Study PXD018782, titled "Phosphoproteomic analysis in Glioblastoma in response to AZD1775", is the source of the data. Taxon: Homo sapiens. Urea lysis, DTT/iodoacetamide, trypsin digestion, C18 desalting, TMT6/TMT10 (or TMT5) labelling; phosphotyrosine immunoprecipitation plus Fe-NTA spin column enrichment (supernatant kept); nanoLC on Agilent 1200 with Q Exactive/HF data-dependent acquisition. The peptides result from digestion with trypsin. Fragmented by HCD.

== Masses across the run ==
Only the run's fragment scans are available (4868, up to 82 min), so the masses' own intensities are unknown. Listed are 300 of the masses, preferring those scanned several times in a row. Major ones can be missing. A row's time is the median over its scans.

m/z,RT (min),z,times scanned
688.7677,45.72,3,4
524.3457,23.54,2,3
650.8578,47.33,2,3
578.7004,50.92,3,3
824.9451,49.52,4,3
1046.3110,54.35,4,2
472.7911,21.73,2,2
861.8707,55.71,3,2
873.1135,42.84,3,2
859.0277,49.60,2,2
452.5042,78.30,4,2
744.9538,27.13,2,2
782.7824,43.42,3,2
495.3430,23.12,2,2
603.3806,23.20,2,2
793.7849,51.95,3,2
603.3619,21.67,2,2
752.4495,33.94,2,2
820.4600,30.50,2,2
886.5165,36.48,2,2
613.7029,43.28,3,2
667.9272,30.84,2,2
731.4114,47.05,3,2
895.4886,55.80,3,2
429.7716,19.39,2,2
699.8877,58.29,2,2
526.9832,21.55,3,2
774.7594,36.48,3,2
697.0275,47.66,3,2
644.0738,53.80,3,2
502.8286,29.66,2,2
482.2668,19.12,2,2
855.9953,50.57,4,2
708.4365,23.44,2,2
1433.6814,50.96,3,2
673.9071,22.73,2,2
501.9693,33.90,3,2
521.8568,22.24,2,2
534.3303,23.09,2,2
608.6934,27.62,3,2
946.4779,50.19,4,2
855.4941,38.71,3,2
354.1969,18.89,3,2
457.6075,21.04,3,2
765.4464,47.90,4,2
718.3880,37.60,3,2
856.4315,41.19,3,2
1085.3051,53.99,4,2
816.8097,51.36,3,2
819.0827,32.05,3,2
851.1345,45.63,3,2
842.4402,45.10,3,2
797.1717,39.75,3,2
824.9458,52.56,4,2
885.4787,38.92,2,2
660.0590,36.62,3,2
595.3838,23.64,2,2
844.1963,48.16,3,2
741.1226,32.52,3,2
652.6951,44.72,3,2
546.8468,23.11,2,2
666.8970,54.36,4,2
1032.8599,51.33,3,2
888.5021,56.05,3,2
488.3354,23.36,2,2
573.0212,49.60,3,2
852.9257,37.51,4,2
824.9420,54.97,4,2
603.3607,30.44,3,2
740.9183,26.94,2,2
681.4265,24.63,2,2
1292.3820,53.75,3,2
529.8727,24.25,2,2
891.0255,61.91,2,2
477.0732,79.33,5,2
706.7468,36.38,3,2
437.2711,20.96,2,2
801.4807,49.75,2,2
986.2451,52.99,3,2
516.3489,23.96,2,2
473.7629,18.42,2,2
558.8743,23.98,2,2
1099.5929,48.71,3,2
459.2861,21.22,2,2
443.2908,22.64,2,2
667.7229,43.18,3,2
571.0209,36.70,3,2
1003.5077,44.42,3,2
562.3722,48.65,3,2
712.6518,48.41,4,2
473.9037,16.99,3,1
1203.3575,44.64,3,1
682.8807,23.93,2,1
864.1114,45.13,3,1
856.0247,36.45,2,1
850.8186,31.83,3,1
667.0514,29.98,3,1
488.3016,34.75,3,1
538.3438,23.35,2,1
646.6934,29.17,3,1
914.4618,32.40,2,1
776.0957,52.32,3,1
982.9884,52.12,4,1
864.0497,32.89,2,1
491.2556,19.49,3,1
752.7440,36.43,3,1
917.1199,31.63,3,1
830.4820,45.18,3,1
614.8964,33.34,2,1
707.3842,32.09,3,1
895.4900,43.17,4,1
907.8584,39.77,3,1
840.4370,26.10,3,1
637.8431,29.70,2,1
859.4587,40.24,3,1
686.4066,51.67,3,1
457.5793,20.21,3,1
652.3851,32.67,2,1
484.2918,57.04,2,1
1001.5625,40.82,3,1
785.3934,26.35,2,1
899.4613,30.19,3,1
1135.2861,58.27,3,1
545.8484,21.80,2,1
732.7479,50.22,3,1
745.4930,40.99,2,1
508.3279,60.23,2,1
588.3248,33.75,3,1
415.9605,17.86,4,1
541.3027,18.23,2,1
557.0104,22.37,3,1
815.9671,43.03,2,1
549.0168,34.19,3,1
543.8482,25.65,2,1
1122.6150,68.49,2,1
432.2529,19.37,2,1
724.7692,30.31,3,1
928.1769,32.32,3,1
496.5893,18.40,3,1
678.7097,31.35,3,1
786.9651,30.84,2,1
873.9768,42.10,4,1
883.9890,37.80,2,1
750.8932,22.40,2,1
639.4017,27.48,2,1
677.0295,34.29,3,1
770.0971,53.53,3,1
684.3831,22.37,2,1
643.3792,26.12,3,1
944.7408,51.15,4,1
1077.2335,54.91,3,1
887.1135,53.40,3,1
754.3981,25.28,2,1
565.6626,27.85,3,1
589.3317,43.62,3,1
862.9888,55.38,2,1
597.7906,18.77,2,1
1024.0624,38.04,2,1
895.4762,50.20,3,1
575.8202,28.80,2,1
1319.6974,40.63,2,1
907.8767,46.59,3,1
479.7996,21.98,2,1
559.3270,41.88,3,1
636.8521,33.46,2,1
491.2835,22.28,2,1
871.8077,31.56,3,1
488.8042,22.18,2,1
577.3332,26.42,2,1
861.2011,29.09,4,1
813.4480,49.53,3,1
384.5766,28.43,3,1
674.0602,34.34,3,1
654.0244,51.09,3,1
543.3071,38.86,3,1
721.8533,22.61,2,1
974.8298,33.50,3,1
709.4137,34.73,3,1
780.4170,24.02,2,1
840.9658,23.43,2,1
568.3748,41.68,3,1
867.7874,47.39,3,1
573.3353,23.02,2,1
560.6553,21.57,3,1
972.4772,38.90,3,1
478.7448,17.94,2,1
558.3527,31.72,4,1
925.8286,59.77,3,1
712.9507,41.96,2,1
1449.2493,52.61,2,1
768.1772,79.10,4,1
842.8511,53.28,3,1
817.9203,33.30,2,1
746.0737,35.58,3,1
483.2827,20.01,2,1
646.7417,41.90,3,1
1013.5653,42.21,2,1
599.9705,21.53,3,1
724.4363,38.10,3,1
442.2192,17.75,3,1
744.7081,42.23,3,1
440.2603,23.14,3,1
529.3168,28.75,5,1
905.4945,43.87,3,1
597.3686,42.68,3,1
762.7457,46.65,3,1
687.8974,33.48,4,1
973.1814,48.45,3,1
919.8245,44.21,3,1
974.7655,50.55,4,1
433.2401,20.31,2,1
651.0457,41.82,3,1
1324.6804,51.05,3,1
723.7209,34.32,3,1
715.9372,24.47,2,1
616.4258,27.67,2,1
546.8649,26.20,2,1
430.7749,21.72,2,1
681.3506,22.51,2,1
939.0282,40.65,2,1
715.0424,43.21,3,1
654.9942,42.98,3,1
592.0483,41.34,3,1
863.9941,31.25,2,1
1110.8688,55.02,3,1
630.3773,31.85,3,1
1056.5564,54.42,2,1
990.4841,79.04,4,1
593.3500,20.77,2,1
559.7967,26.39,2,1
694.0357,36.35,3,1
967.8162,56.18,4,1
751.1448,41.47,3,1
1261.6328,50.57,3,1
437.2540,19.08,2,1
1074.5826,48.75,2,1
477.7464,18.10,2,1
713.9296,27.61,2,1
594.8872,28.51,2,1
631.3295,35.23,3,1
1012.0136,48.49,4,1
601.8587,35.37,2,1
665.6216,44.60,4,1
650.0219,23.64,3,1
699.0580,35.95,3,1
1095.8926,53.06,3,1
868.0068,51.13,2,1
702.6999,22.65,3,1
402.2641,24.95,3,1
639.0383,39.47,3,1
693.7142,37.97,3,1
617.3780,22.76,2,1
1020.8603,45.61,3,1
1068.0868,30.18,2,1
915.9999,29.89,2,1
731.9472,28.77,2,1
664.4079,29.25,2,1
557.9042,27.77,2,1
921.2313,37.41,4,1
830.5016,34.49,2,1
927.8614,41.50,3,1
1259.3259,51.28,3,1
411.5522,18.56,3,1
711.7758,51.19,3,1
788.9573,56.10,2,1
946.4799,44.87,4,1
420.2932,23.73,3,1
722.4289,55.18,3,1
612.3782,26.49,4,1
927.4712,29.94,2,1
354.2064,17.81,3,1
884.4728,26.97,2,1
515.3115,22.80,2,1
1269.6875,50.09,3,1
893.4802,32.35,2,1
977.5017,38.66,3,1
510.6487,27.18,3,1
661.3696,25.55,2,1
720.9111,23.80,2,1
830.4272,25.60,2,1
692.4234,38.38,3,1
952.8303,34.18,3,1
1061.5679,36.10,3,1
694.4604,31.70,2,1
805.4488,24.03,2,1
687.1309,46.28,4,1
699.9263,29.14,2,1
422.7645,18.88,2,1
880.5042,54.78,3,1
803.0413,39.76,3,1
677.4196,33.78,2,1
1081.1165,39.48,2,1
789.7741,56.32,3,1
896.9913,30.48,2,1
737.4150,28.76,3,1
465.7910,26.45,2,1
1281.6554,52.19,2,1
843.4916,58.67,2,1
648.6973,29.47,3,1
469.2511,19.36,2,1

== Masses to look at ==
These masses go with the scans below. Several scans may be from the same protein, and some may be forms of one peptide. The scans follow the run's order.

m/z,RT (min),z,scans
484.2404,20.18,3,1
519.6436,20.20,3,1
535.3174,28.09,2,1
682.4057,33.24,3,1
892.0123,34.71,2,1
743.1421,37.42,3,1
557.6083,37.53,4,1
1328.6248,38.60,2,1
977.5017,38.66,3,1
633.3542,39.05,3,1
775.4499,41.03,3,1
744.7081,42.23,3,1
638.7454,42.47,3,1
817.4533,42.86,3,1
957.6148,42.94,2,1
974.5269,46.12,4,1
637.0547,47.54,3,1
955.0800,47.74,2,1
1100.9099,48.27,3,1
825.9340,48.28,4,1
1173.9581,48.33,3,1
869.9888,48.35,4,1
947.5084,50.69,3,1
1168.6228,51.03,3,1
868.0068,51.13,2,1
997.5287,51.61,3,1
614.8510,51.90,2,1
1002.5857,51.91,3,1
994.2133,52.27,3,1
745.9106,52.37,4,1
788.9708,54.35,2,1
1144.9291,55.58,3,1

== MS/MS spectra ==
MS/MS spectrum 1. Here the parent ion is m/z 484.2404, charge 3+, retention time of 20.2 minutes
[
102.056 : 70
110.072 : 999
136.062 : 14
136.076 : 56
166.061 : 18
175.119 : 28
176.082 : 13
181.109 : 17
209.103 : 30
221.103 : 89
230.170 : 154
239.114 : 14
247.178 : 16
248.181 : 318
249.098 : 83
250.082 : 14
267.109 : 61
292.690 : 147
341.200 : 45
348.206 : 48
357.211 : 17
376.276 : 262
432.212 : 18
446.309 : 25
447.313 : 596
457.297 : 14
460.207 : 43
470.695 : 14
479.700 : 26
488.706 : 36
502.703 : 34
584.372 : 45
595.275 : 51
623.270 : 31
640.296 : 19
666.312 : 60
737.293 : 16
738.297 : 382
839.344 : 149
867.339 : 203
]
Shortlist: none found

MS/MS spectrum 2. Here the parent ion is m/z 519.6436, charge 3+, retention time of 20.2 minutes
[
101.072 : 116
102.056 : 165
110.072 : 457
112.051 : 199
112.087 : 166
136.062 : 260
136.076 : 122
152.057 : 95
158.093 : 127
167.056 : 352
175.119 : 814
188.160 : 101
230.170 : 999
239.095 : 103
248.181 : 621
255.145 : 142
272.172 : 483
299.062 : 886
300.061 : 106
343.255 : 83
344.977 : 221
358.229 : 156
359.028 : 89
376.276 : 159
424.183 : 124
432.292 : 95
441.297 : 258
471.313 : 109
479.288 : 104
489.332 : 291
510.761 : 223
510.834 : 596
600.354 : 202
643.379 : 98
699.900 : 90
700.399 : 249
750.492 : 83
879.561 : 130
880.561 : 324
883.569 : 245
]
Shortlist: {"(+229.16)-QIEAQEK(+229.16)PR": 0.98}
Source protein: Spectrin beta chain, non-erythrocytic 1 (SPTBN1, Q01082)
Peak assignments:
ion	m/z
Imm-Q	101.072
Imm-E	102.056
Imm-R-NH3	112.087
y(1)-NH3	158.093
y(1)	175.119
whole tag	230.170
y(2)-NH3	255.145
y(2)	272.172
b(1)	358.229
b(2)	471.313
y(6)++	479.288
b(3)	600.354
b(7)++	643.379

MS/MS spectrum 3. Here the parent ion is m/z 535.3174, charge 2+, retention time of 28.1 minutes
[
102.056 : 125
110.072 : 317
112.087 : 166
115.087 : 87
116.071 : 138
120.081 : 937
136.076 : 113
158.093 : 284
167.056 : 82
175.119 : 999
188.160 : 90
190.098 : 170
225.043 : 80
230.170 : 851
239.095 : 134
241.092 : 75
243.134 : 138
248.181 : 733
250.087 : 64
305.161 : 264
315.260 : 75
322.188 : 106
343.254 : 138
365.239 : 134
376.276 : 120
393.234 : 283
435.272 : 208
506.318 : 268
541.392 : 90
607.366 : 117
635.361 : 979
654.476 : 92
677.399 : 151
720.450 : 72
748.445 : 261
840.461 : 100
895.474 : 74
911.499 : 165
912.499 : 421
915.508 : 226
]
Shortlist: no peptide assigned

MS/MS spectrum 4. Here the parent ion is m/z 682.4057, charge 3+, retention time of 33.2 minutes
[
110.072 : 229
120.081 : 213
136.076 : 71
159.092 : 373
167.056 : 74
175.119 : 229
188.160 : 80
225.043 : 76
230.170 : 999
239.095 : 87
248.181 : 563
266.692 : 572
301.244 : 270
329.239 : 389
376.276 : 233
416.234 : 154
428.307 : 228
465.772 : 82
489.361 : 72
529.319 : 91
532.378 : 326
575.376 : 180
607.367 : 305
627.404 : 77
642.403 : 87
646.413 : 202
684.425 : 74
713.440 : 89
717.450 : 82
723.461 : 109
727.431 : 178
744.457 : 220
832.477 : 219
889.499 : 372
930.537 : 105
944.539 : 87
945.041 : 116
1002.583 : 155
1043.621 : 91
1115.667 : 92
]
Shortlist: {"(+229.16)-VVFAADGILWPDK(+229.16)R": 0.99}
Source protein: Procollagen-lysine,2-oxoglutarate 5-dioxygenase 2 (PLOD2, O00469)
Peak assignments:
ion	m/z
Imm-F	120.081
Imm-W	159.092
y(1)	175.119
whole tag	230.170
y(2)++	266.692
a(1)	301.244
b(1)	329.239
b(2)	428.307
y(5)++	465.772
y(2)	532.378
b(3)	575.376
y(8)++	607.367
b(4)	646.413
b(5)	717.450
y(4)-NH3	727.431
y(4)	744.457
b(6)	832.477
b(7)	889.499
y(5)	930.537
b(8)	1002.583
y(6)	1043.621
b(9)	1115.667
Probable second peptide in the scan: (+229.16)-ADLIAYLK(+229.16) (2+, m/z 682.93): y(1) 376.276, b(2) 416.234, y(2) 489.361, b(3) 529.319, b(4) 642.403, b(5) 713.440, y(4) 723.461

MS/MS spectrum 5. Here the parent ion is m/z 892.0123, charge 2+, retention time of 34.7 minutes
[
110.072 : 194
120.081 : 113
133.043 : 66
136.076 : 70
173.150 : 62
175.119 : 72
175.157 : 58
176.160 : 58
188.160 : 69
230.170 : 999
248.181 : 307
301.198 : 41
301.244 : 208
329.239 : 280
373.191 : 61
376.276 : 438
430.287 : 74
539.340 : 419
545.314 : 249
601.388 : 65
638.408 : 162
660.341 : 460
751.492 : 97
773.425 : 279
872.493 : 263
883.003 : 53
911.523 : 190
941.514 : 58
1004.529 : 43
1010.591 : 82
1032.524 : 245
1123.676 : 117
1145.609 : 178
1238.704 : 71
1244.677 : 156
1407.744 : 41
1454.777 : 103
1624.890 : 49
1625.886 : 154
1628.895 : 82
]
Shortlist: {"(+229.16)-VTDDLVC(+57.02)LVYK(+229.16)": 0.99}
Source protein: Signal recognition particle 9 kDa protein (SRP9, P49458)
Peak assignments:
ion	m/z
Imm-C(cam)	133.043
Imm-Y	136.076
whole tag	230.170
a(1)	301.244
b(1)	329.239
internal LVC(+57.02)	373.191
y(1)	376.276
b(2)	430.287
y(2)	539.340
b(3)	545.314
y(3)	638.408
b(4)	660.341
y(4)	751.492
b(5)	773.425
b(6)	872.493
parent-H2O++	883.003
y(5)	911.523
a(7)	1004.529
y(6)	1010.591
b(7)	1032.524
y(7)	1123.676
b(8)	1145.609
y(8)	1238.704
b(9)	1244.677
b(10)	1407.744
y(10)	1454.777

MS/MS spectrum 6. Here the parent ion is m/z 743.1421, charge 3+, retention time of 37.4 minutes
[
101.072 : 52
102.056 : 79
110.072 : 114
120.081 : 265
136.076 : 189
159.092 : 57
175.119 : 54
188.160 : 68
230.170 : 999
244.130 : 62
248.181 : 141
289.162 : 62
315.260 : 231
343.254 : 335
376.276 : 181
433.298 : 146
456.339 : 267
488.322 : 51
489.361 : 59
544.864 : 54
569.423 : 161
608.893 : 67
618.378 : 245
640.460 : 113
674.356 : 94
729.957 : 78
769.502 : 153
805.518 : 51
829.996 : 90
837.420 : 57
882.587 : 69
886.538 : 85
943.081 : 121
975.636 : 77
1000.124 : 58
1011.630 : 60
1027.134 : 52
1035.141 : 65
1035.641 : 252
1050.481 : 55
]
Shortlist: {"(+229.16)-ILLAELEQLK(+229.16)GQGK(+229.16)": 0.99}
Source protein: Vimentin (VIM, P08670)
Peak assignments:
ion	m/z
Imm-Q	101.072
Imm-E	102.056
whole tag	230.170
a(1)	315.260
b(1)	343.254
y(1)	376.276
y(2)	433.298
b(2)	456.339
y(5)++	488.322
y(6)++	544.864
b(3)	569.423
y(7)++	608.893
y(4)	618.378
b(4)	640.460
y(9)++	729.957
b(5)	769.502
b(10)++	805.518
y(11)++	829.996
b(6)	882.587
y(12)++	886.538
y(13)++	943.081
y(5)	975.636
b(7)	1011.630

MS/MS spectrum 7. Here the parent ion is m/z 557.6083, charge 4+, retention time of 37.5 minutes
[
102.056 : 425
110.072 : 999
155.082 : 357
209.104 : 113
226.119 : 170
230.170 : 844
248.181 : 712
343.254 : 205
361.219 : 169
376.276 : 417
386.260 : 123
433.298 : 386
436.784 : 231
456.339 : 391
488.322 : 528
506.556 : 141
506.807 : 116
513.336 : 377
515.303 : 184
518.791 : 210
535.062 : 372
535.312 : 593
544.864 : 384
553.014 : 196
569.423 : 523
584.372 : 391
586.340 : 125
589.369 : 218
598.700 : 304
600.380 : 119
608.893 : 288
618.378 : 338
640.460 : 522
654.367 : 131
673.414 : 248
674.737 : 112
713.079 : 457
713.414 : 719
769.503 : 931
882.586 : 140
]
Same neutral mass as scan 6, at another charge and at about the same time. The peaks in common include scan 6's b(5), b(6), y(1), y(2), y(4), y(5)++, y(6)++ and y(7)++.
Shortlist: {"(+229.16)-ILLAELEQLK(+229.16)GQGK(+229.16)": 0.99}
Source protein: Vimentin (VIM, P08670)
Peak assignments:
ion	m/z
Imm-E	102.056
whole tag	230.170
b(1)	343.254
y(1)	376.276
y(2)	433.298
b(2)	456.339
y(5)++	488.322
y(6)++	544.864
b(3)	569.423
y(7)-NH3++	600.380
y(7)++	608.893
y(4)	618.378
b(4)	640.460
y(8)++	673.414
b(5)	769.503
b(6)	882.586

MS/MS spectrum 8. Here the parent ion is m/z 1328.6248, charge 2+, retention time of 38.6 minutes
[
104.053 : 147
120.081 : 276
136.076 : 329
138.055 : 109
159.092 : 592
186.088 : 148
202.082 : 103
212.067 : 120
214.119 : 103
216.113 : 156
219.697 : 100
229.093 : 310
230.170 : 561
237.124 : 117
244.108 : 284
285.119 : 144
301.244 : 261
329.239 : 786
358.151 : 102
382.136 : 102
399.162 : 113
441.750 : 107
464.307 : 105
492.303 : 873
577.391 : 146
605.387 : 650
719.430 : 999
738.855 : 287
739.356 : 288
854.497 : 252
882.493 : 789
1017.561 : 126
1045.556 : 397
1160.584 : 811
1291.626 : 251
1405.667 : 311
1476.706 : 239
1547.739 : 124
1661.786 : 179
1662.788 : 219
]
Shortlist: {"(+229.16)-VYINYYDMNAANVGWNNSTFA": 0.99}
Source protein: Macrophage migration inhibitory factor (MIF, P14174)
Peak assignments:
ion	m/z
Imm-M	104.053
Imm-F	120.081
Imm-Y	136.076
Imm-W	159.092
internal NA	186.088
internal NS	202.082
internal NV	214.119
internal GW-CO	216.113
internal NN	229.093
whole tag	230.170
y(2)	237.124
internal GW	244.108
a(1)	301.244
b(1)	329.239
internal GWN	358.151
a(2)	464.307
b(2)	492.303
a(3)	577.391
b(3)	605.387
b(4)	719.430
a(5)	854.497
b(5)	882.493
a(6)	1017.561
b(6)	1045.556
b(7)	1160.584
b(8)	1291.626
b(9)	1405.667
b(10)	1476.706
b(11)	1547.739
b(12)	1661.786
b(12) isotope	1662.788

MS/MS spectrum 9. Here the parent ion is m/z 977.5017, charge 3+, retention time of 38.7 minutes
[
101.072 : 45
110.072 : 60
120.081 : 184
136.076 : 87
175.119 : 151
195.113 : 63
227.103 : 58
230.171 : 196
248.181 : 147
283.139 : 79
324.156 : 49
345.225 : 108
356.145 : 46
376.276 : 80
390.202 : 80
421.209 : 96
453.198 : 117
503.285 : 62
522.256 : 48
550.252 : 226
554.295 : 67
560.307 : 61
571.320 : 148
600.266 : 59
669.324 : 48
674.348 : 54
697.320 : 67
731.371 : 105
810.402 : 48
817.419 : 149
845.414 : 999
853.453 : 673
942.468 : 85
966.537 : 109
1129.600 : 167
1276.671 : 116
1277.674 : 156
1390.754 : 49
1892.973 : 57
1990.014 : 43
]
Shortlist: {"(+229.16)-C(+57.02)LGNGNPPPEEFLFYLPGQPEGIR": 0.99}
Source protein: CD166 antigen (ALCAM, Q13740)
Peak assignments:
ion	m/z
Imm-Q	101.072
Imm-F	120.081
Imm-Y	136.076
y(1)	175.119
internal PP	195.113
internal PE	227.103
whole tag	230.171
internal PGQ	283.139
internal PPE	324.156
y(3)	345.225
internal PEE	356.145
b(1)	390.202
internal PPPE	421.209
internal PPEE	453.198
b(2)	503.285
internal PPPEE	550.252
y(5)-NH3	554.295
b(3)	560.307
y(5)	571.320
internal PPEEF	600.266
b(4)	674.348
internal PPPEEF	697.320
b(5)	731.371
a(6)	817.419
b(6)	845.414
y(8)	853.453
b(7)	942.468
y(9)	966.537
y(10)	1129.600
y(11)	1276.671
y(11) isotope	1277.674

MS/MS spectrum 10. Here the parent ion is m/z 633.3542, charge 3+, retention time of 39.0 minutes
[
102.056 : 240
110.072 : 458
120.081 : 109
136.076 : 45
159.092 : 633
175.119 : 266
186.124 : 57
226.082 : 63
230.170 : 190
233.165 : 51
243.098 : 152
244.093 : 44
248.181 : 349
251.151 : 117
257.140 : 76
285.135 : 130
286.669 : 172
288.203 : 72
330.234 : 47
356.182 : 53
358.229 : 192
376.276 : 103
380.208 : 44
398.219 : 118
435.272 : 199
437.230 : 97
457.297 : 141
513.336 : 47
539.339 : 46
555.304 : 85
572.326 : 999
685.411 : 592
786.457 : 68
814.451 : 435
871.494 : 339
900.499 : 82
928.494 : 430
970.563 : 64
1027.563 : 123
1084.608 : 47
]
Shortlist: {"(+229.16)-QVDLENVWLHFIR": 0.99}
Source protein: Procollagen-lysine,2-oxoglutarate 5-dioxygenase 2 (PLOD2, O00469)
Peak assignments:
ion	m/z
Imm-E	102.056
Imm-H	110.072
Imm-F	120.081
Imm-W	159.092
y(1)	175.119
internal EN-H2O	226.082
whole tag	230.170
internal EN	244.093
internal LH	251.151
internal HF-CO	257.140
internal HF	285.135
y(4)++	286.669
y(2)	288.203
a(1)	330.234
b(1)	358.229
internal LHF	398.219
y(3)	435.272
internal WLH	437.230
b(2)	457.297
b(3)-NH3	555.304
b(3)	572.326
b(4)	685.411
a(5)	786.457
b(5)	814.451
y(6)	871.494
a(6)	900.499
b(6)	928.494
y(7)	970.563
b(7)	1027.563
y(8)	1084.608

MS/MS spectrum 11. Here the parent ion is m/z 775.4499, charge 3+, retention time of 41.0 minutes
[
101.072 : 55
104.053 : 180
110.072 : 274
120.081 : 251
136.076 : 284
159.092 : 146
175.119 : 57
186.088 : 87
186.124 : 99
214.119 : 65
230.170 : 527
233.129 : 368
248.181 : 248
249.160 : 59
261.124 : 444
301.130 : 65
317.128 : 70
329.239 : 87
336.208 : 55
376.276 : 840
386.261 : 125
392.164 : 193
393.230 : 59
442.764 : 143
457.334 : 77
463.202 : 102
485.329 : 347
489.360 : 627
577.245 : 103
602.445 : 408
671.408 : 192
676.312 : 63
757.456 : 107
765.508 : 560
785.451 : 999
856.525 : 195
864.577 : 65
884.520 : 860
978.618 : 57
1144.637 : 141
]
Shortlist: {"(+229.16)-VGVWNVPYMANVYLIK(+229.16)": 0.99}
Source protein: Procollagen-lysine,2-oxoglutarate 5-dioxygenase 2 (PLOD2, O00469)
Peak assignments:
ion	m/z
Imm-M	104.053
Imm-Y	136.076
Imm-W	159.092
internal AN	186.088
internal NV-CO	186.124
internal NV	214.119
whole tag	230.170
internal PY-CO	233.129
internal PY	261.124
internal WN	301.130
internal MAN	317.128
b(1)	329.239
y(1)	376.276
b(2)	386.261
internal PYM	392.164
a(3)	457.334
internal PYMA	463.202
b(3)	485.329
y(2)	489.360
internal PYMAN	577.245
y(3)	602.445
b(4)	671.408
internal PYMANV	676.312
a(5)	757.456
y(4)	765.508
b(5)	785.451
a(6)	856.525
y(5)	864.577
b(6)	884.520
y(6)	978.618
b(8)	1144.637

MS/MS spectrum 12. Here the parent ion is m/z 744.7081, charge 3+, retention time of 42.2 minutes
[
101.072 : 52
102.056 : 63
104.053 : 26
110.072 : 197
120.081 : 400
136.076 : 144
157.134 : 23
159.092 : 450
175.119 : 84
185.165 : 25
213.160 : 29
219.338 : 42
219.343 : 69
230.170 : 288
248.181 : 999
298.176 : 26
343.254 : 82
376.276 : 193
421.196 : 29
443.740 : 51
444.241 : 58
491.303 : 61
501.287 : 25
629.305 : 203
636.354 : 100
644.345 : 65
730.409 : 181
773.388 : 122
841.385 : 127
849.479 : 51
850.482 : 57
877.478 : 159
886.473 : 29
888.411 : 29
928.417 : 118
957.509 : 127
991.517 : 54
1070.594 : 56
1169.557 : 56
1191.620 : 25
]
Shortlist: {"(+229.16)-LWSNFWGALSPDGYYAR": 0.99}
Source protein: Procollagen-lysine,2-oxoglutarate 5-dioxygenase 2 (PLOD2, O00469)
Peak assignments:
ion	m/z
Imm-F	120.081
Imm-Y	136.076
Imm-W	159.092
y(1)	175.119
whole tag	230.170
internal LSP	298.176
b(1)	343.254
y(7)++	421.196
y(5)	629.305
b(4)	730.409
y(7)	841.385
a(5)	849.479
b(5)	877.478
y(8)	928.417
y(11)	1169.557
b(8)	1191.620

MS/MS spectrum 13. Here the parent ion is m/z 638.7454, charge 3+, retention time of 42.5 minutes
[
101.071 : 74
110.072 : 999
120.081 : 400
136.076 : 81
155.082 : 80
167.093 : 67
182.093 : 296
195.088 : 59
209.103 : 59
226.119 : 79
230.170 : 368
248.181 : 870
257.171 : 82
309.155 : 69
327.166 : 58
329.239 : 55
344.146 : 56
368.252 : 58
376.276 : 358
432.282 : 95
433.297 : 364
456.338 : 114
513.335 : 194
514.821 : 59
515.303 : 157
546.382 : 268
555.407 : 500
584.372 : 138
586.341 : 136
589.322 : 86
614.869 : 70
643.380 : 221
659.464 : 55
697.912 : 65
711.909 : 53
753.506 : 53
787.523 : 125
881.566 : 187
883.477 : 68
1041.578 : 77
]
Shortlist: {"(+229.16)-ILVPTQFVGAIIGK(+229.16)": 0.50, "(+229.16)-LLVPTQFVGAIIGK(+229.16)": 0.50}
Source protein: Insulin-like growth factor 2 mRNA-binding protein 2 (IGF2BP2, Q9Y6M1) (or a close relative)
Peak assignments for the leading candidate:
ion	m/z
Imm-Q	101.071
Imm-F	120.081
whole tag	230.170
internal PTQ-H2O	309.155
internal PTQ	327.166
y(1)	376.276
y(2)	433.297
b(2)	456.338
y(3)	546.382
b(3)	555.407
y(4)	659.464
b(5)	753.506
y(6)	787.523
b(6)	881.566

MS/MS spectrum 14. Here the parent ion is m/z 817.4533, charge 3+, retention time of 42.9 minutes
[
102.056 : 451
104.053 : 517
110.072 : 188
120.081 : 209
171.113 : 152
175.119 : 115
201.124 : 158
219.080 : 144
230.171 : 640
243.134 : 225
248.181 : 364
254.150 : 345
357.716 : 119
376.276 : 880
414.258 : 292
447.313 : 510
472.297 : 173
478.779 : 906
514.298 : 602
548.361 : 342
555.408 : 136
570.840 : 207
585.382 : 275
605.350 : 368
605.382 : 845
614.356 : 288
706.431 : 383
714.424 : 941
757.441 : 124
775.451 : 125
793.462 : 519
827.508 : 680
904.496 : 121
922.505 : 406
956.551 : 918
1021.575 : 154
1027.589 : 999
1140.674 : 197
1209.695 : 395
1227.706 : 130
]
Shortlist: {"(+229.16)-ELLELEALSMAVESTGTAK(+229.16)": 0.99}
Source protein: Major vault protein (MVP, Q14764)
Peak assignments:
ion	m/z
Imm-E	102.056
Imm-M	104.053
internal AV	171.113
internal LS	201.124
internal SM	219.080
whole tag	230.171
internal LE	243.134
y(1)	376.276
y(2)	447.313
b(2)	472.297
y(3)	548.361
b(3)	585.382
y(4)	605.382
y(5)	706.431
b(4)	714.424
y(6)-H2O	775.451
y(6)	793.462
b(5)	827.508
y(7)-H2O	904.496
y(7)	922.505
b(6)	956.551
y(8)	1021.575
b(7)	1027.589
b(8)	1140.674
b(9)-H2O	1209.695
b(9)	1227.706

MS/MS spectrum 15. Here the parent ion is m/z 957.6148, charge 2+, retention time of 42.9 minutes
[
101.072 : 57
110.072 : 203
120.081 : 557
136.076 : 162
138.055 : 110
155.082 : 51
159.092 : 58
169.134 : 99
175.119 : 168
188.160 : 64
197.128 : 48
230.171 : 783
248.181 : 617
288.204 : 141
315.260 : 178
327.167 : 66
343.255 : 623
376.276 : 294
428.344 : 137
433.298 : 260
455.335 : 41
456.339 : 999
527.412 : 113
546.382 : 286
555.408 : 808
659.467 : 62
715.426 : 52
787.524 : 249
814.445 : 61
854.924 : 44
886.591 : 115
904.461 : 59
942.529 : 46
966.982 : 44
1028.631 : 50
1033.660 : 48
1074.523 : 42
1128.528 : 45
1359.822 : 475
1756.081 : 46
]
Shortlist: {"(+229.16)-ILVPTQFVGAIIGK(+229.16)": 0.50, "(+229.16)-LLVPTQFVGAIIGK(+229.16)": 0.50}
Source protein: Insulin-like growth factor 2 mRNA-binding protein 2 (IGF2BP2, Q9Y6M1) (or a close relative)
Peak assignments for the leading candidate:
ion	m/z
Imm-Q	101.072
Imm-F	120.081
internal VP-CO	169.134
internal VP	197.128
whole tag	230.171
a(1)	315.260
internal PTQ	327.167
b(1)	343.255
y(1)	376.276
a(2)	428.344
y(2)	433.298
b(2)	456.339
a(3)	527.412
y(3)	546.382
b(3)	555.408
y(4)	659.467
y(6)	787.524
y(7)	886.591
b(7)	1028.631
y(8)	1033.660
y(11)	1359.822

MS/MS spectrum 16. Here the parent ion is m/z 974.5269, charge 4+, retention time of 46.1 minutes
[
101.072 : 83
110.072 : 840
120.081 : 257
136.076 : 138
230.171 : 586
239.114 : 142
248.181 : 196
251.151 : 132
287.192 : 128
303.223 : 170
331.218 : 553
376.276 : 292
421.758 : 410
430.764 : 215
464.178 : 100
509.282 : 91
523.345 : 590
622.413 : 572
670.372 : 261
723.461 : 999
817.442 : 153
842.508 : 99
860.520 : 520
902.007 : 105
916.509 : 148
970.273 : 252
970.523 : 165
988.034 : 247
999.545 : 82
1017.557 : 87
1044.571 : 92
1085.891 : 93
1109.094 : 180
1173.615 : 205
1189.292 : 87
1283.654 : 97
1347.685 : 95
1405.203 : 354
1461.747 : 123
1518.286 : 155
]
Shortlist: {"(+229.16)-TPAGNFVTLEEGK(+229.16)GDLEEYGQDLLHTVFK(+229.16)": 0.99}
Source protein: Nicotinamide phosphoribosyltransferase (NAMPT, P43490)
Peak assignments:
ion	m/z
Imm-Q	101.072
Imm-H	110.072
Imm-F	120.081
Imm-Y	136.076
whole tag	230.171
internal HT	239.114
internal LH	251.151
a(1)	303.223
b(1)	331.218
y(1)	376.276
y(5)-H2O++	421.758
y(5)++	430.764
internal YGQD	464.178
y(2)	523.345
y(3)	622.413
b(5)	670.372
y(4)	723.461
b(6)	817.442
y(5)-H2O	842.508
y(5)	860.520
b(13)++	902.007
b(7)	916.509
parent-NH3++++	970.273
parent-NH3++++ isotope	970.523
b(15)++	988.034
b(8)-H2O	999.545
b(8)	1017.557
b(16)++	1044.571
b(17)++	1109.094
b(18)++	1173.615
b(20)++	1283.654
b(21)++	1347.685
b(22)++	1405.203
b(23)++	1461.747
b(24)++	1518.286

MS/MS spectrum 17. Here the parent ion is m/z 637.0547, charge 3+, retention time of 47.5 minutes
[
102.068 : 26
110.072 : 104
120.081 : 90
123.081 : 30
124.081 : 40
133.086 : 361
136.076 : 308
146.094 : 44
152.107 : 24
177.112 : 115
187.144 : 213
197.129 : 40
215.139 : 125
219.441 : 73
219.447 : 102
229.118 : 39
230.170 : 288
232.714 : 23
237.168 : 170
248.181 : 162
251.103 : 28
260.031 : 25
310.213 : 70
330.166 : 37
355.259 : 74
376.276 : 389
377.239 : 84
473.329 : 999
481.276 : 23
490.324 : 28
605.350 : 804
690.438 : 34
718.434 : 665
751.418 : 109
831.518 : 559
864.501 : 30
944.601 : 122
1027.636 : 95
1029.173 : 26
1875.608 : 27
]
Shortlist: {"(+229.16)-FLDILLTLDYPK(+229.16)": 0.99}
Source protein: Procollagen-lysine,2-oxoglutarate 5-dioxygenase 2 (PLOD2, O00469)
Peak assignments:
ion	m/z
Imm-F	120.081
Imm-Y	136.076
internal LT-CO	187.144
internal LT-H2O	197.129
internal LT	215.139
internal LD	229.118
whole tag	230.170
y(2)++	237.168
internal TLD	330.166
y(1)	376.276
b(1)	377.239
y(2)	473.329
b(2)	490.324
b(3)	605.350
a(4)	690.438
b(4)	718.434
y(4)	751.418
b(5)	831.518
y(5)	864.501
b(6)	944.601
b(7)-H2O	1027.636

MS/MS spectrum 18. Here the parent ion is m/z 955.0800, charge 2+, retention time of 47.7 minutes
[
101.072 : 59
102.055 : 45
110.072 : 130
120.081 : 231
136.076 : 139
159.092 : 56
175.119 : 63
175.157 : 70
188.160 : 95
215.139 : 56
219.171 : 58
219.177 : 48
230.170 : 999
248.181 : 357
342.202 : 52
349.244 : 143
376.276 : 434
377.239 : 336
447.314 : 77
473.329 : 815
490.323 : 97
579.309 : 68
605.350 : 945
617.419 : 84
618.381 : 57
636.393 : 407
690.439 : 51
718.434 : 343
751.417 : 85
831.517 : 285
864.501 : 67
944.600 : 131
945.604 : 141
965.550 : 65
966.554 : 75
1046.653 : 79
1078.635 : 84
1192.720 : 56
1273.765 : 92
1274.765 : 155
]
The same neutral mass as scan 17, at another charge and at about the same time. The peaks in common include that scan's b(3), b(4), b(5), b(6), y(1), y(2), y(4) and y(5).
Shortlist: {"(+229.16)-FLDILLTLDYPK(+229.16)": 0.99}
Source protein: Procollagen-lysine,2-oxoglutarate 5-dioxygenase 2 (PLOD2, O00469)
Peak assignments:
ion	m/z
Imm-F	120.081
Imm-Y	136.076
internal LT	215.139
whole tag	230.170
internal LDI	342.202
a(1)	349.244
y(1)	376.276
b(1)	377.239
y(2)	473.329
b(2)	490.323
b(3)	605.350
y(3)-H2O	618.381
y(3)	636.393
a(4)	690.439
b(4)	718.434
y(4)	751.417
b(5)	831.517
y(5)	864.501
b(6)	944.600
b(6) isotope	945.604
y(6)	965.550
y(6) isotope	966.554
y(7)	1078.635
b(9)	1273.765

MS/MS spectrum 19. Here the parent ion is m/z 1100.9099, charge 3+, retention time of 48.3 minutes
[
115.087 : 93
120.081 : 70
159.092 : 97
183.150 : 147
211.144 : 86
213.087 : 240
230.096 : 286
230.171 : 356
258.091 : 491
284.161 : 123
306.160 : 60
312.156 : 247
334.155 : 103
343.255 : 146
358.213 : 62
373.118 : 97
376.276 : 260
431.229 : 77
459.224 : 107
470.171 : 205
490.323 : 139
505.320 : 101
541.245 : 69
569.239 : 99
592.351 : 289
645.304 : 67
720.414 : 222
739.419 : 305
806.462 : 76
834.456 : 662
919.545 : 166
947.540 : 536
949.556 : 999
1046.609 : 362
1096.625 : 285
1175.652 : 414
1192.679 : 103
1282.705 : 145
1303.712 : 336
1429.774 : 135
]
Shortlist: {"(+229.16)-IFTENIVEQPC(+57.02)PDVFWFPIFSEK(+229.16)": 0.99}
Source protein: Procollagen-lysine,2-oxoglutarate 5-dioxygenase 2 (PLOD2, O00469)
Peak assignments:
ion	m/z
Imm-F	120.081
Imm-W	159.092
internal PI-CO	183.150
internal PI	211.144
internal PD	213.087
internal PC(+57.02)-CO	230.096
whole tag	230.171
internal PC(+57.02)	258.091
internal FW-CO	306.160
internal PDV	312.156
internal FW	334.155
b(1)	343.255
internal FPI	358.213
internal C(+57.02)PD	373.118
y(1)	376.276
internal PDVF	459.224
internal PC(+57.02)PD	470.171
b(2)	490.323
y(2)	505.320
internal PC(+57.02)PDV	569.239
y(3)	592.351
internal PDVFW	645.304
b(4)	720.414
y(4)	739.419
a(5)	806.462
b(5)	834.456
a(6)	919.545
b(6)	947.540
y(6)	949.556
b(7)	1046.609
y(7)	1096.625
b(8)	1175.652
y(8)	1282.705
b(9)	1303.712
y(9)	1429.774

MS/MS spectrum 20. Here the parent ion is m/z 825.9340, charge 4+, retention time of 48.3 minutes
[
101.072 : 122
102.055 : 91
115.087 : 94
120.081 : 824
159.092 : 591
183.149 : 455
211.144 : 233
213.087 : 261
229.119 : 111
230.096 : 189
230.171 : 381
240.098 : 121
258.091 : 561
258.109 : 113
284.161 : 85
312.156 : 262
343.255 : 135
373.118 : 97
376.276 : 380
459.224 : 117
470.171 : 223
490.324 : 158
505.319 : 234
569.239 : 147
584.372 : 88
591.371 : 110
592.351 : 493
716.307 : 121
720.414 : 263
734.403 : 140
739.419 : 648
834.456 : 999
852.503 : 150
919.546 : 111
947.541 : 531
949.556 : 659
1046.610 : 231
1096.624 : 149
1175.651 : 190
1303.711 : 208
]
The same neutral mass as scan 19, at another charge and at about the same time. The peaks in common include that scan's b(8), b(9), y(1), y(2), y(3), y(4), y(6) and y(7).
Shortlist: {"(+229.16)-IFTENIVEQPC(+57.02)PDVFWFPIFSEK(+229.16)": 0.99}
Source protein: Procollagen-lysine,2-oxoglutarate 5-dioxygenase 2 (PLOD2, O00469)
Peak assignments:
ion	m/z
Imm-Q	101.072
Imm-E	102.055
Imm-F	120.081
Imm-W	159.092
internal PI-CO	183.149
internal PI	211.144
internal PD	213.087
internal VE	229.119
internal PC(+57.02)-CO	230.096
whole tag	230.171
internal EQ-H2O	240.098
internal PC(+57.02)	258.091
internal EQ	258.109
internal PDV	312.156
b(1)	343.255
internal C(+57.02)PD	373.118
y(1)	376.276
internal PDVF	459.224
internal PC(+57.02)PD	470.171
b(2)	490.324
y(2)	505.319
internal PC(+57.02)PDV	569.239
b(3)	591.371
y(3)	592.351
internal PC(+57.02)PDVF	716.307
b(4)	720.414
y(4)	739.419
b(5)	834.456
y(5)	852.503
a(6)	919.546
b(6)	947.541
y(6)	949.556
b(7)	1046.610
y(7)	1096.624
b(8)	1175.651
b(9)	1303.711

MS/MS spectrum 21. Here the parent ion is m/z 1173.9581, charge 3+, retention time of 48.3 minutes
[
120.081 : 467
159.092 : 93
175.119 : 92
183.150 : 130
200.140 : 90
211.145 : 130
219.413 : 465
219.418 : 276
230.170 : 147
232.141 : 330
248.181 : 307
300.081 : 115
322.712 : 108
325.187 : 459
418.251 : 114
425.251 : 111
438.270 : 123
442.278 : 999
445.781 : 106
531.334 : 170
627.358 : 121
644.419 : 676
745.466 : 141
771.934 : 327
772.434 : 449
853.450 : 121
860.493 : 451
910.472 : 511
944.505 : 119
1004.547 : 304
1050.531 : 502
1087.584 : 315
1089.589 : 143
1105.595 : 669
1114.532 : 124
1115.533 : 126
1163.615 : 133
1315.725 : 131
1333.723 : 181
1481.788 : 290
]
Shortlist: {"(+229.16)-STLITDGSTPINLFNTAFGLLGM(+15.99)GPEGQPLGR": 0.90}
Source protein: Major vault protein (MVP, Q14764)
Peak assignments:
ion	m/z
Imm-F	120.081
y(1)	175.119
internal PI-CO	183.150
internal PI	211.145
whole tag	230.170
y(2)	232.141
internal PIN	325.187
b(2)	418.251
y(4)-NH3	425.251
internal PINL	438.270
y(4)	442.278
b(3)	531.334
y(6)	627.358
b(4)	644.419
b(5)	745.466
y(8)	853.450
b(6)	860.493
y(9)	910.472
b(8)	1004.547
y(11)-CH4SO	1050.531
b(9)-H2O	1087.584
b(9)	1105.595
y(11)	1114.532
y(11) isotope	1115.533
y(12)-CH4SO	1163.615
b(11)	1315.725
y(14)-CH4SO	1333.723

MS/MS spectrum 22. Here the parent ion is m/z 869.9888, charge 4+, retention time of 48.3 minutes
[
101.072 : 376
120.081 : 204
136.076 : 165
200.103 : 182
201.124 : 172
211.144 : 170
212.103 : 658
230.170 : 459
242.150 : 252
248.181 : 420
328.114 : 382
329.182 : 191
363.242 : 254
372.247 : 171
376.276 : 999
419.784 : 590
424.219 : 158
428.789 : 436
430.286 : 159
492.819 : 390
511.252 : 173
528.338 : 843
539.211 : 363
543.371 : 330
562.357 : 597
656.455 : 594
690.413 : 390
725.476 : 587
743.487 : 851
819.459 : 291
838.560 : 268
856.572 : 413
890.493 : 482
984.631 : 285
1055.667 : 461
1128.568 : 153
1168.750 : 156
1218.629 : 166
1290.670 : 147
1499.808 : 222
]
Shortlist: {"(+229.16)-TVLLSIQALLSAPNPDDPLANDVAEQWK(+229.16)": 0.99}
Source protein: Ubiquitin-conjugating enzyme E2 N (UBE2N, P61088)
Peak assignments:
ion	m/z
Imm-Q	101.072
internal QA	200.103
internal LS	201.124
internal PL	211.144
internal PN	212.103
whole tag	230.170
internal IQ	242.150
internal PDD	328.114
internal SIQ	329.182
y(1)	376.276
b(2)	430.286
internal PLAND	511.252
internal PNPDD	539.211
b(3)	543.371
y(2)	562.357
b(4)	656.455
y(3)	690.413
b(5)-H2O	725.476
b(5)	743.487
y(4)	819.459
b(6)-H2O	838.560
b(6)	856.572
y(5)	890.493
b(7)	984.631
b(8)	1055.667
b(9)	1168.750
y(8)	1218.629
y(11)	1499.808

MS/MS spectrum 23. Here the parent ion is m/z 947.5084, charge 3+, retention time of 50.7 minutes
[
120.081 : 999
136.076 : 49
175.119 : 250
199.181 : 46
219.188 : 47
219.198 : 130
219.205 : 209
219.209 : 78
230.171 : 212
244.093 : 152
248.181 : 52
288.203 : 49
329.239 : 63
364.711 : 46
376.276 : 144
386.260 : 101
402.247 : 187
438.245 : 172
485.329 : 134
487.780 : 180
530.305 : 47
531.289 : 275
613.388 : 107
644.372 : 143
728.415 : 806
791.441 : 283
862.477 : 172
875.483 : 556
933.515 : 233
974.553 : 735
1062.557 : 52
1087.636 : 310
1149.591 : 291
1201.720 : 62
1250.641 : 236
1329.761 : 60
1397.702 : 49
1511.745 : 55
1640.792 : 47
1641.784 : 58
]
Shortlist: {"(+229.16)-VGVQDFVLLENFTSEAAFIENLR": 0.99}
Source protein: Unconventional myosin-Ic (MYO1C, O00159)
Peak assignments:
ion	m/z
Imm-F	120.081
y(1)	175.119
whole tag	230.171
internal QD	244.093
y(2)	288.203
b(1)	329.239
b(2)	386.260
y(3)	402.247
b(3)	485.329
y(4)	531.289
b(4)	613.388
y(5)	644.372
b(5)	728.415
y(6)	791.441
y(7)	862.477
b(6)	875.483
y(8)	933.515
b(7)	974.553
y(9)	1062.557
b(8)	1087.636
y(10)	1149.591
y(11)	1250.641
b(10)	1329.761
y(12)	1397.702
y(13)	1511.745
y(14)	1640.792
y(14) isotope	1641.784

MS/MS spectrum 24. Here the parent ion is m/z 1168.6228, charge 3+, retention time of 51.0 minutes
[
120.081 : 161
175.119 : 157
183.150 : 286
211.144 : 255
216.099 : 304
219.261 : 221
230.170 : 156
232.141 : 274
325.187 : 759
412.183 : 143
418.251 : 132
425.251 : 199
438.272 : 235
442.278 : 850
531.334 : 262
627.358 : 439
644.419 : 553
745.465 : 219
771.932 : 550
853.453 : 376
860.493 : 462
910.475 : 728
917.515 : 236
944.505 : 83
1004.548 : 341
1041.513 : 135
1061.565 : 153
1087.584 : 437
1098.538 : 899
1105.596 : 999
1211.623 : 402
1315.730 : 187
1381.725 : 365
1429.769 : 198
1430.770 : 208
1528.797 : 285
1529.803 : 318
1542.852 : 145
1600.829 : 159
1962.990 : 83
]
Compared with scan 21, this peptide measures about 16.01 Da lighter. Shared peaks include scan 21's b(9), b(11), y(1), y(2), y(4), y(6), y(8) and y(9). Shifted by that mass: that scan's y(11) to 1098.538.
Shortlist: {"(+229.16)-STLITDGSTPINLFNTAFGLLGMGPEGQPLGR": 0.99}
Source protein: Major vault protein (MVP, Q14764)
Peak assignments:
ion	m/z
Imm-F	120.081
y(1)	175.119
internal PI-CO	183.150
internal PI	211.144
internal NT	216.099
whole tag	230.170
y(2)	232.141
internal PIN	325.187
internal PEGQ	412.183
b(2)	418.251
y(4)-NH3	425.251
internal PINL	438.272
y(4)	442.278
b(3)	531.334
y(6)	627.358
b(4)	644.419
b(5)	745.465
y(8)	853.453
b(6)	860.493
y(9)	910.475
b(7)	917.515
b(8)	1004.548
y(10)	1041.513
b(9)-H2O	1087.584
y(11)	1098.538
b(9)	1105.596
y(12)	1211.623
b(11)	1315.730
y(14)	1381.725
b(12)	1429.769
b(12) isotope	1430.770
y(15)	1528.797
y(15) isotope	1529.803
b(13)	1542.852

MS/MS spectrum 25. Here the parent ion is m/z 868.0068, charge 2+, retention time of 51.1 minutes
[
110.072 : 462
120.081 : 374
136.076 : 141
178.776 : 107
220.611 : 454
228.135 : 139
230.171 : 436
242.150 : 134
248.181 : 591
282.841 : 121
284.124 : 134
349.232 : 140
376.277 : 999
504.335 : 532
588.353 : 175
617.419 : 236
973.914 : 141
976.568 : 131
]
Shortlist: unassigned

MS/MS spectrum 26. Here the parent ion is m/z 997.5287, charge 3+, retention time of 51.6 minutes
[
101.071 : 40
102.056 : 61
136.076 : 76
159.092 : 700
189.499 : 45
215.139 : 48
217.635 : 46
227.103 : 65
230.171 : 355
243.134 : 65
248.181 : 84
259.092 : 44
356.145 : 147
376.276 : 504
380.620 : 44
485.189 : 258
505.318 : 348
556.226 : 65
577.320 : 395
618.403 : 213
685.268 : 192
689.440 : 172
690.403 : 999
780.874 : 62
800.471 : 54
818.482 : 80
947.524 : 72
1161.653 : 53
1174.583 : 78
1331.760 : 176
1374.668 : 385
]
Shortlist: {"(+229.16)-EFAIPEEEAEWVGLTLEEAIEK(+229.16)": 0.99}
Source protein: Large ribosomal subunit protein bL28m (MRPL28, Q13084)
Peak assignments:
ion	m/z
Imm-E	102.056
Imm-W	159.092
internal LT	215.139
internal PE	227.103
whole tag	230.171
internal LE	243.134
internal EE	259.092
internal PEE	356.145
y(1)	376.276
internal PEEE	485.189
y(2)	505.318
internal PEEEA	556.226
b(3)	577.320
y(3)	618.403
internal PEEEAE	685.268
y(4)	689.440
b(4)	690.403
y(5)-H2O	800.471
y(5)	818.482
y(6)	947.524
y(8)	1161.653
b(8)	1174.583
y(10)	1331.760
b(10)	1374.668

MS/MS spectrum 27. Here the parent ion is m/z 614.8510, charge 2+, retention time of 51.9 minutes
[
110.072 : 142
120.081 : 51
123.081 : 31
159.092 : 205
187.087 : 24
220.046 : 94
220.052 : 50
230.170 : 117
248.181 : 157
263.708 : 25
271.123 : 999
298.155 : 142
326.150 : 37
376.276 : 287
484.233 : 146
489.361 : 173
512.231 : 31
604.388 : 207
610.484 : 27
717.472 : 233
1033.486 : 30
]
Shortlist: {"(+42.01)-M(+15.99)QPPLDLK(+229.16)": 0.45}
Source protein: Zinc finger protein 385A (ZNF385A, Q96PM9), if the peptide is right
Peak assignments:
ion	m/z
whole tag	230.170
y(1)	376.276
y(2)	489.361
y(3)	604.388
y(4)	717.472

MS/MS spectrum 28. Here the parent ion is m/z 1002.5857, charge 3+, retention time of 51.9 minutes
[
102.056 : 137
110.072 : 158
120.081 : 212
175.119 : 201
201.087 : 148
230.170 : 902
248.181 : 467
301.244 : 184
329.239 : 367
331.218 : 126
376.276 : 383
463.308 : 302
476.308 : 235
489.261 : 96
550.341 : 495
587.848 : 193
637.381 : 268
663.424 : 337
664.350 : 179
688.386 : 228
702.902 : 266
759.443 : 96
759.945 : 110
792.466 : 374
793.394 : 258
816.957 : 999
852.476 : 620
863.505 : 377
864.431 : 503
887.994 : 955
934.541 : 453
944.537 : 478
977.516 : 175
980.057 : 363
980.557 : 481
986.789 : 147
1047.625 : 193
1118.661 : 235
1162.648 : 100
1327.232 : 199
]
Shortlist: {"(+229.16)-VFPDK(+229.16)EVMLDAALALAAEISSK(+229.16)": 0.99}
Source protein: Delta(3,5)-Delta(2,4)-dienoyl-CoA isomerase, mitochondrial (ECH1, Q13011)
Peak assignments:
ion	m/z
Imm-E	102.056
Imm-F	120.081
internal AE	201.087
whole tag	230.170
a(1)	301.244
b(1)	329.239
y(1)	376.276
y(2)	463.308
b(2)	476.308
y(3)	550.341
b(6)++	587.848
b(7)++	637.381
y(4)	663.424
b(4)	688.386
b(8)++	702.902
b(9)++	759.443
b(9)++ isotope	759.945
y(5)	792.466
b(10)++	816.957
b(11)++	852.476
y(6)	863.505
b(12)++	887.994
y(7)	934.541
b(13)++	944.537
b(14)++	980.057
b(14)++ isotope	980.557
y(8)	1047.625
y(9)	1118.661

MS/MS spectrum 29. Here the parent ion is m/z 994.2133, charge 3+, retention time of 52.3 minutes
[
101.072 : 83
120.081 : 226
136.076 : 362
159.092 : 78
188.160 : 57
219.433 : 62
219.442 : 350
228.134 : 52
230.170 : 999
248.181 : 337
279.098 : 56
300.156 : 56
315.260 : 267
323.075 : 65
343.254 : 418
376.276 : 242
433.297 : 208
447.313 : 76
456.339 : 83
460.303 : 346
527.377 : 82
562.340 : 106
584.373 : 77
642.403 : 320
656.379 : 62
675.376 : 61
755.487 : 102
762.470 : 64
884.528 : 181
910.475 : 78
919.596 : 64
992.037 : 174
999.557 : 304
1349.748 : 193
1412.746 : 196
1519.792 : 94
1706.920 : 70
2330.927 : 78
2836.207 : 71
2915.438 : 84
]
Shortlist: {"(+229.16)-ILADLEDYLNELWEDK(+229.16)EGK(+229.16)": 0.99}
Source protein: Eukaryotic translation initiation factor 3 subunit C-like protein (EIF3CL, B5ME19) (or a close relative)
Peak assignments:
ion	m/z
Imm-Y	136.076
Imm-W	159.092
internal LN	228.134
whole tag	230.170
internal DY	279.098
internal LAD	300.156
a(1)	315.260
b(1)	343.254
y(1)	376.276
y(2)	433.297
b(2)	456.339
y(4)++	460.303
b(3)	527.377
y(3)	562.340
b(4)	642.403
y(7)++	675.376
b(5)	755.487
b(6)	884.528
y(4)	919.596
b(7)	999.557
y(7)	1349.748

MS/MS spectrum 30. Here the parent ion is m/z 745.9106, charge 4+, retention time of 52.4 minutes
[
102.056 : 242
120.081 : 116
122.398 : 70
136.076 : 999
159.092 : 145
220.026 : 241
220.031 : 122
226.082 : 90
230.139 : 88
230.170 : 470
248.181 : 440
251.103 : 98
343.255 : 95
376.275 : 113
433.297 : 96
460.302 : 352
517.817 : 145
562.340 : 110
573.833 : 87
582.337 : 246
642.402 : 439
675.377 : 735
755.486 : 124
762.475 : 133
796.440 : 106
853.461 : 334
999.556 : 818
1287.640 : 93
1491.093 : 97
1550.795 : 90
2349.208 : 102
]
The same neutral mass as scan 29, in a different charge state and at about the same time. The peaks in common include that scan's b(4), b(5), b(7), y(1), y(2), y(3), y(4)++ and y(7)++.
Shortlist: {"(+229.16)-ILADLEDYLNELWEDK(+229.16)EGK(+229.16)": 0.99}
Source protein: Eukaryotic translation initiation factor 3 subunit C-like protein (EIF3CL, B5ME19) (or a close relative)
Peak assignments:
ion	m/z
Imm-E	102.056
Imm-Y	136.076
Imm-W	159.092
whole tag	230.170
b(1)	343.255
y(1)	376.275
y(2)	433.297
y(4)++	460.302
y(5)++	517.817
y(3)	562.340
y(6)++	582.337
b(4)	642.402
y(7)++	675.377
b(5)	755.486
y(9)++	796.440
y(10)++	853.461
b(7)	999.556

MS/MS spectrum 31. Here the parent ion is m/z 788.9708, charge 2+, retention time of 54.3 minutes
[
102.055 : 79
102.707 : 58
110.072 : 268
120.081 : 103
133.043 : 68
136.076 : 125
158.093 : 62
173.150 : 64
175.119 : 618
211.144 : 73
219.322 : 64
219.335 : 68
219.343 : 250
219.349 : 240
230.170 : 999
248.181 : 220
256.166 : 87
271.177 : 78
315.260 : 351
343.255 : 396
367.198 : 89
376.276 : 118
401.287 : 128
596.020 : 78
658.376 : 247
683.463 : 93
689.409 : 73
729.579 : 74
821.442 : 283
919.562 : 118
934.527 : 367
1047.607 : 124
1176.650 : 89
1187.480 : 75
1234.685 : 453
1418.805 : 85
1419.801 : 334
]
Shortlist: {"(+229.16)-LWEYLLELLR": 0.99}
Source protein: Spectrin beta chain, non-erythrocytic 1 (SPTBN1, Q01082)
Peak assignments:
ion	m/z
Imm-E	102.055
Imm-Y	136.076
y(1)-NH3	158.093
y(1)	175.119
whole tag	230.170
y(2)-NH3	271.177
a(1)	315.260
b(1)	343.255
y(3)	401.287
b(3)	658.376
b(4)	821.442
y(7)	919.562
b(5)	934.527
b(6)	1047.607
b(7)	1176.650
y(9)	1234.685

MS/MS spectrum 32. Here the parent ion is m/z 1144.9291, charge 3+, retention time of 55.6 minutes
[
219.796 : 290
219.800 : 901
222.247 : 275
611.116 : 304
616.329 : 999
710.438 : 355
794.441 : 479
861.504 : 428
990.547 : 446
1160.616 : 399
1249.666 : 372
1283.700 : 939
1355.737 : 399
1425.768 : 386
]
Shortlist: {"(+229.16)-NGLSFIETSALDSTNVEAAFQTILTEIYR": 0.60}
Source protein: Ras-related protein Rab-11A (RAB11A, P62491), if the peptide is right
Peak assignments:
ion	m/z
y(6)	794.441
b(6)	861.504
b(7)	990.547
b(9)-H2O	1160.616
b(10)	1249.666
y(10)	1283.700
y(12)	1425.768

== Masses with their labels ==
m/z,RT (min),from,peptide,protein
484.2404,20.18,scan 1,unknown,-
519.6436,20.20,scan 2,(+229.16)-QIEAQEK(+229.16)PR,SPTBN1
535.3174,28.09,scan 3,unknown,-
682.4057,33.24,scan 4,(+229.16)-VVFAADGILWPDK(+229.16)R,PLOD2
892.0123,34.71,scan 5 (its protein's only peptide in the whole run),(+229.16)-VTDDLVC(+57.02)LVYK(+229.16),SRP9 (rests on one peptide)
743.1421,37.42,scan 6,(+229.16)-ILLAELEQLK(+229.16)GQGK(+229.16),VIM
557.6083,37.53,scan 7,(+229.16)-ILLAELEQLK(+229.16)GQGK(+229.16),VIM
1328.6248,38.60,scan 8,(+229.16)-VYINYYDMNAANVGWNNSTFA,MIF
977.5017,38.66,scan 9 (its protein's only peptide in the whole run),(+229.16)-C(+57.02)LGNGNPPPEEFLFYLPGQPEGIR,ALCAM (rests on one peptide)
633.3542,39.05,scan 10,(+229.16)-QVDLENVWLHFIR,PLOD2
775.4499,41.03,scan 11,(+229.16)-VGVWNVPYMANVYLIK(+229.16),PLOD2
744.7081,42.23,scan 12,(+229.16)-LWSNFWGALSPDGYYAR,PLOD2
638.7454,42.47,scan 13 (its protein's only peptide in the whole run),(+229.16)-ILVPTQFVGAIIGK(+229.16) (I or L uncertain),IGF2BP2 (or a close relative) (rests on one peptide)
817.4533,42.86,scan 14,(+229.16)-ELLELEALSMAVESTGTAK(+229.16),MVP
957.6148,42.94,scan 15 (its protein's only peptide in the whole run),(+229.16)-ILVPTQFVGAIIGK(+229.16) (I or L uncertain),IGF2BP2 (or a close relative) (rests on one peptide)
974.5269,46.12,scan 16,(+229.16)-TPAGNFVTLEEGK(+229.16)GDLEEYGQDLLHTVFK(+229.16),NAMPT
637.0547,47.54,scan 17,(+229.16)-FLDILLTLDYPK(+229.16),PLOD2
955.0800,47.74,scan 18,(+229.16)-FLDILLTLDYPK(+229.16),PLOD2
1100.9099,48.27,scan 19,(+229.16)-IFTENIVEQPC(+57.02)PDVFWFPIFSEK(+229.16),PLOD2
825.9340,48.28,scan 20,(+229.16)-IFTENIVEQPC(+57.02)PDVFWFPIFSEK(+229.16),PLOD2
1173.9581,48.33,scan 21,(+229.16)-STLITDGSTPINLFNTAFGLLGM(+15.99)GPEGQPLGR,MVP
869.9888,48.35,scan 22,(+229.16)-TVLLSIQALLSAPNPDDPLANDVAEQWK(+229.16),UBE2N
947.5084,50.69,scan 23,(+229.16)-VGVQDFVLLENFTSEAAFIENLR,MYO1C
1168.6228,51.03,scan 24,(+229.16)-STLITDGSTPINLFNTAFGLLGMGPEGQPLGR,MVP
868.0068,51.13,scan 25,unknown,-
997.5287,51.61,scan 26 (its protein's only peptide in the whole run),(+229.16)-EFAIPEEEAEWVGLTLEEAIEK(+229.16),MRPL28 (rests on one peptide)
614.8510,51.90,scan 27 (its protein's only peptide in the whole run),(+42.01)-M(+15.99)QPPLDLK(+229.16) (only a guess),"ZNF385A, if the peptide is right (rests on one peptide)"
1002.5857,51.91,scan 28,(+229.16)-VFPDK(+229.16)EVMLDAALALAAEISSK(+229.16),ECH1
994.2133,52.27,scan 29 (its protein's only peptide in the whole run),(+229.16)-ILADLEDYLNELWEDK(+229.16)EGK(+229.16),EIF3CL (or a close relative) (rests on one peptide)
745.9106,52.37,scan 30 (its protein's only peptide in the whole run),(+229.16)-ILADLEDYLNELWEDK(+229.16)EGK(+229.16),EIF3CL (or a close relative) (rests on one peptide)
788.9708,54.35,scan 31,(+229.16)-LWEYLLELLR,SPTBN1
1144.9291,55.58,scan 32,(+229.16)-NGLSFIETSALDSTNVEAAFQTILTEIYR (uncertain),"RAB11A, if the peptide is right"

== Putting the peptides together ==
- Scans 2 and 31: 2 peptides of Spectrin beta chain, non-erythrocytic 1 (SPTBN1, Q01082). These scans cover residues 509-518 and 1933-1941 of its 2364 residues.
- Scans 4, 10, 11, 12, 17, 18, 19 and 20: 6 peptides of Procollagen-lysine,2-oxoglutarate 5-dioxygenase 2 (PLOD2, O00469). These scans cover residues 136-149, 314-325, 424-440, 453-468, 552-574 and 615-627 of its 737 residues.
- Scans 14, 21 and 24: 2 peptides of Major vault protein (MVP, Q14764). These scans cover residues 705-723 and 829-860 of its 893 residues.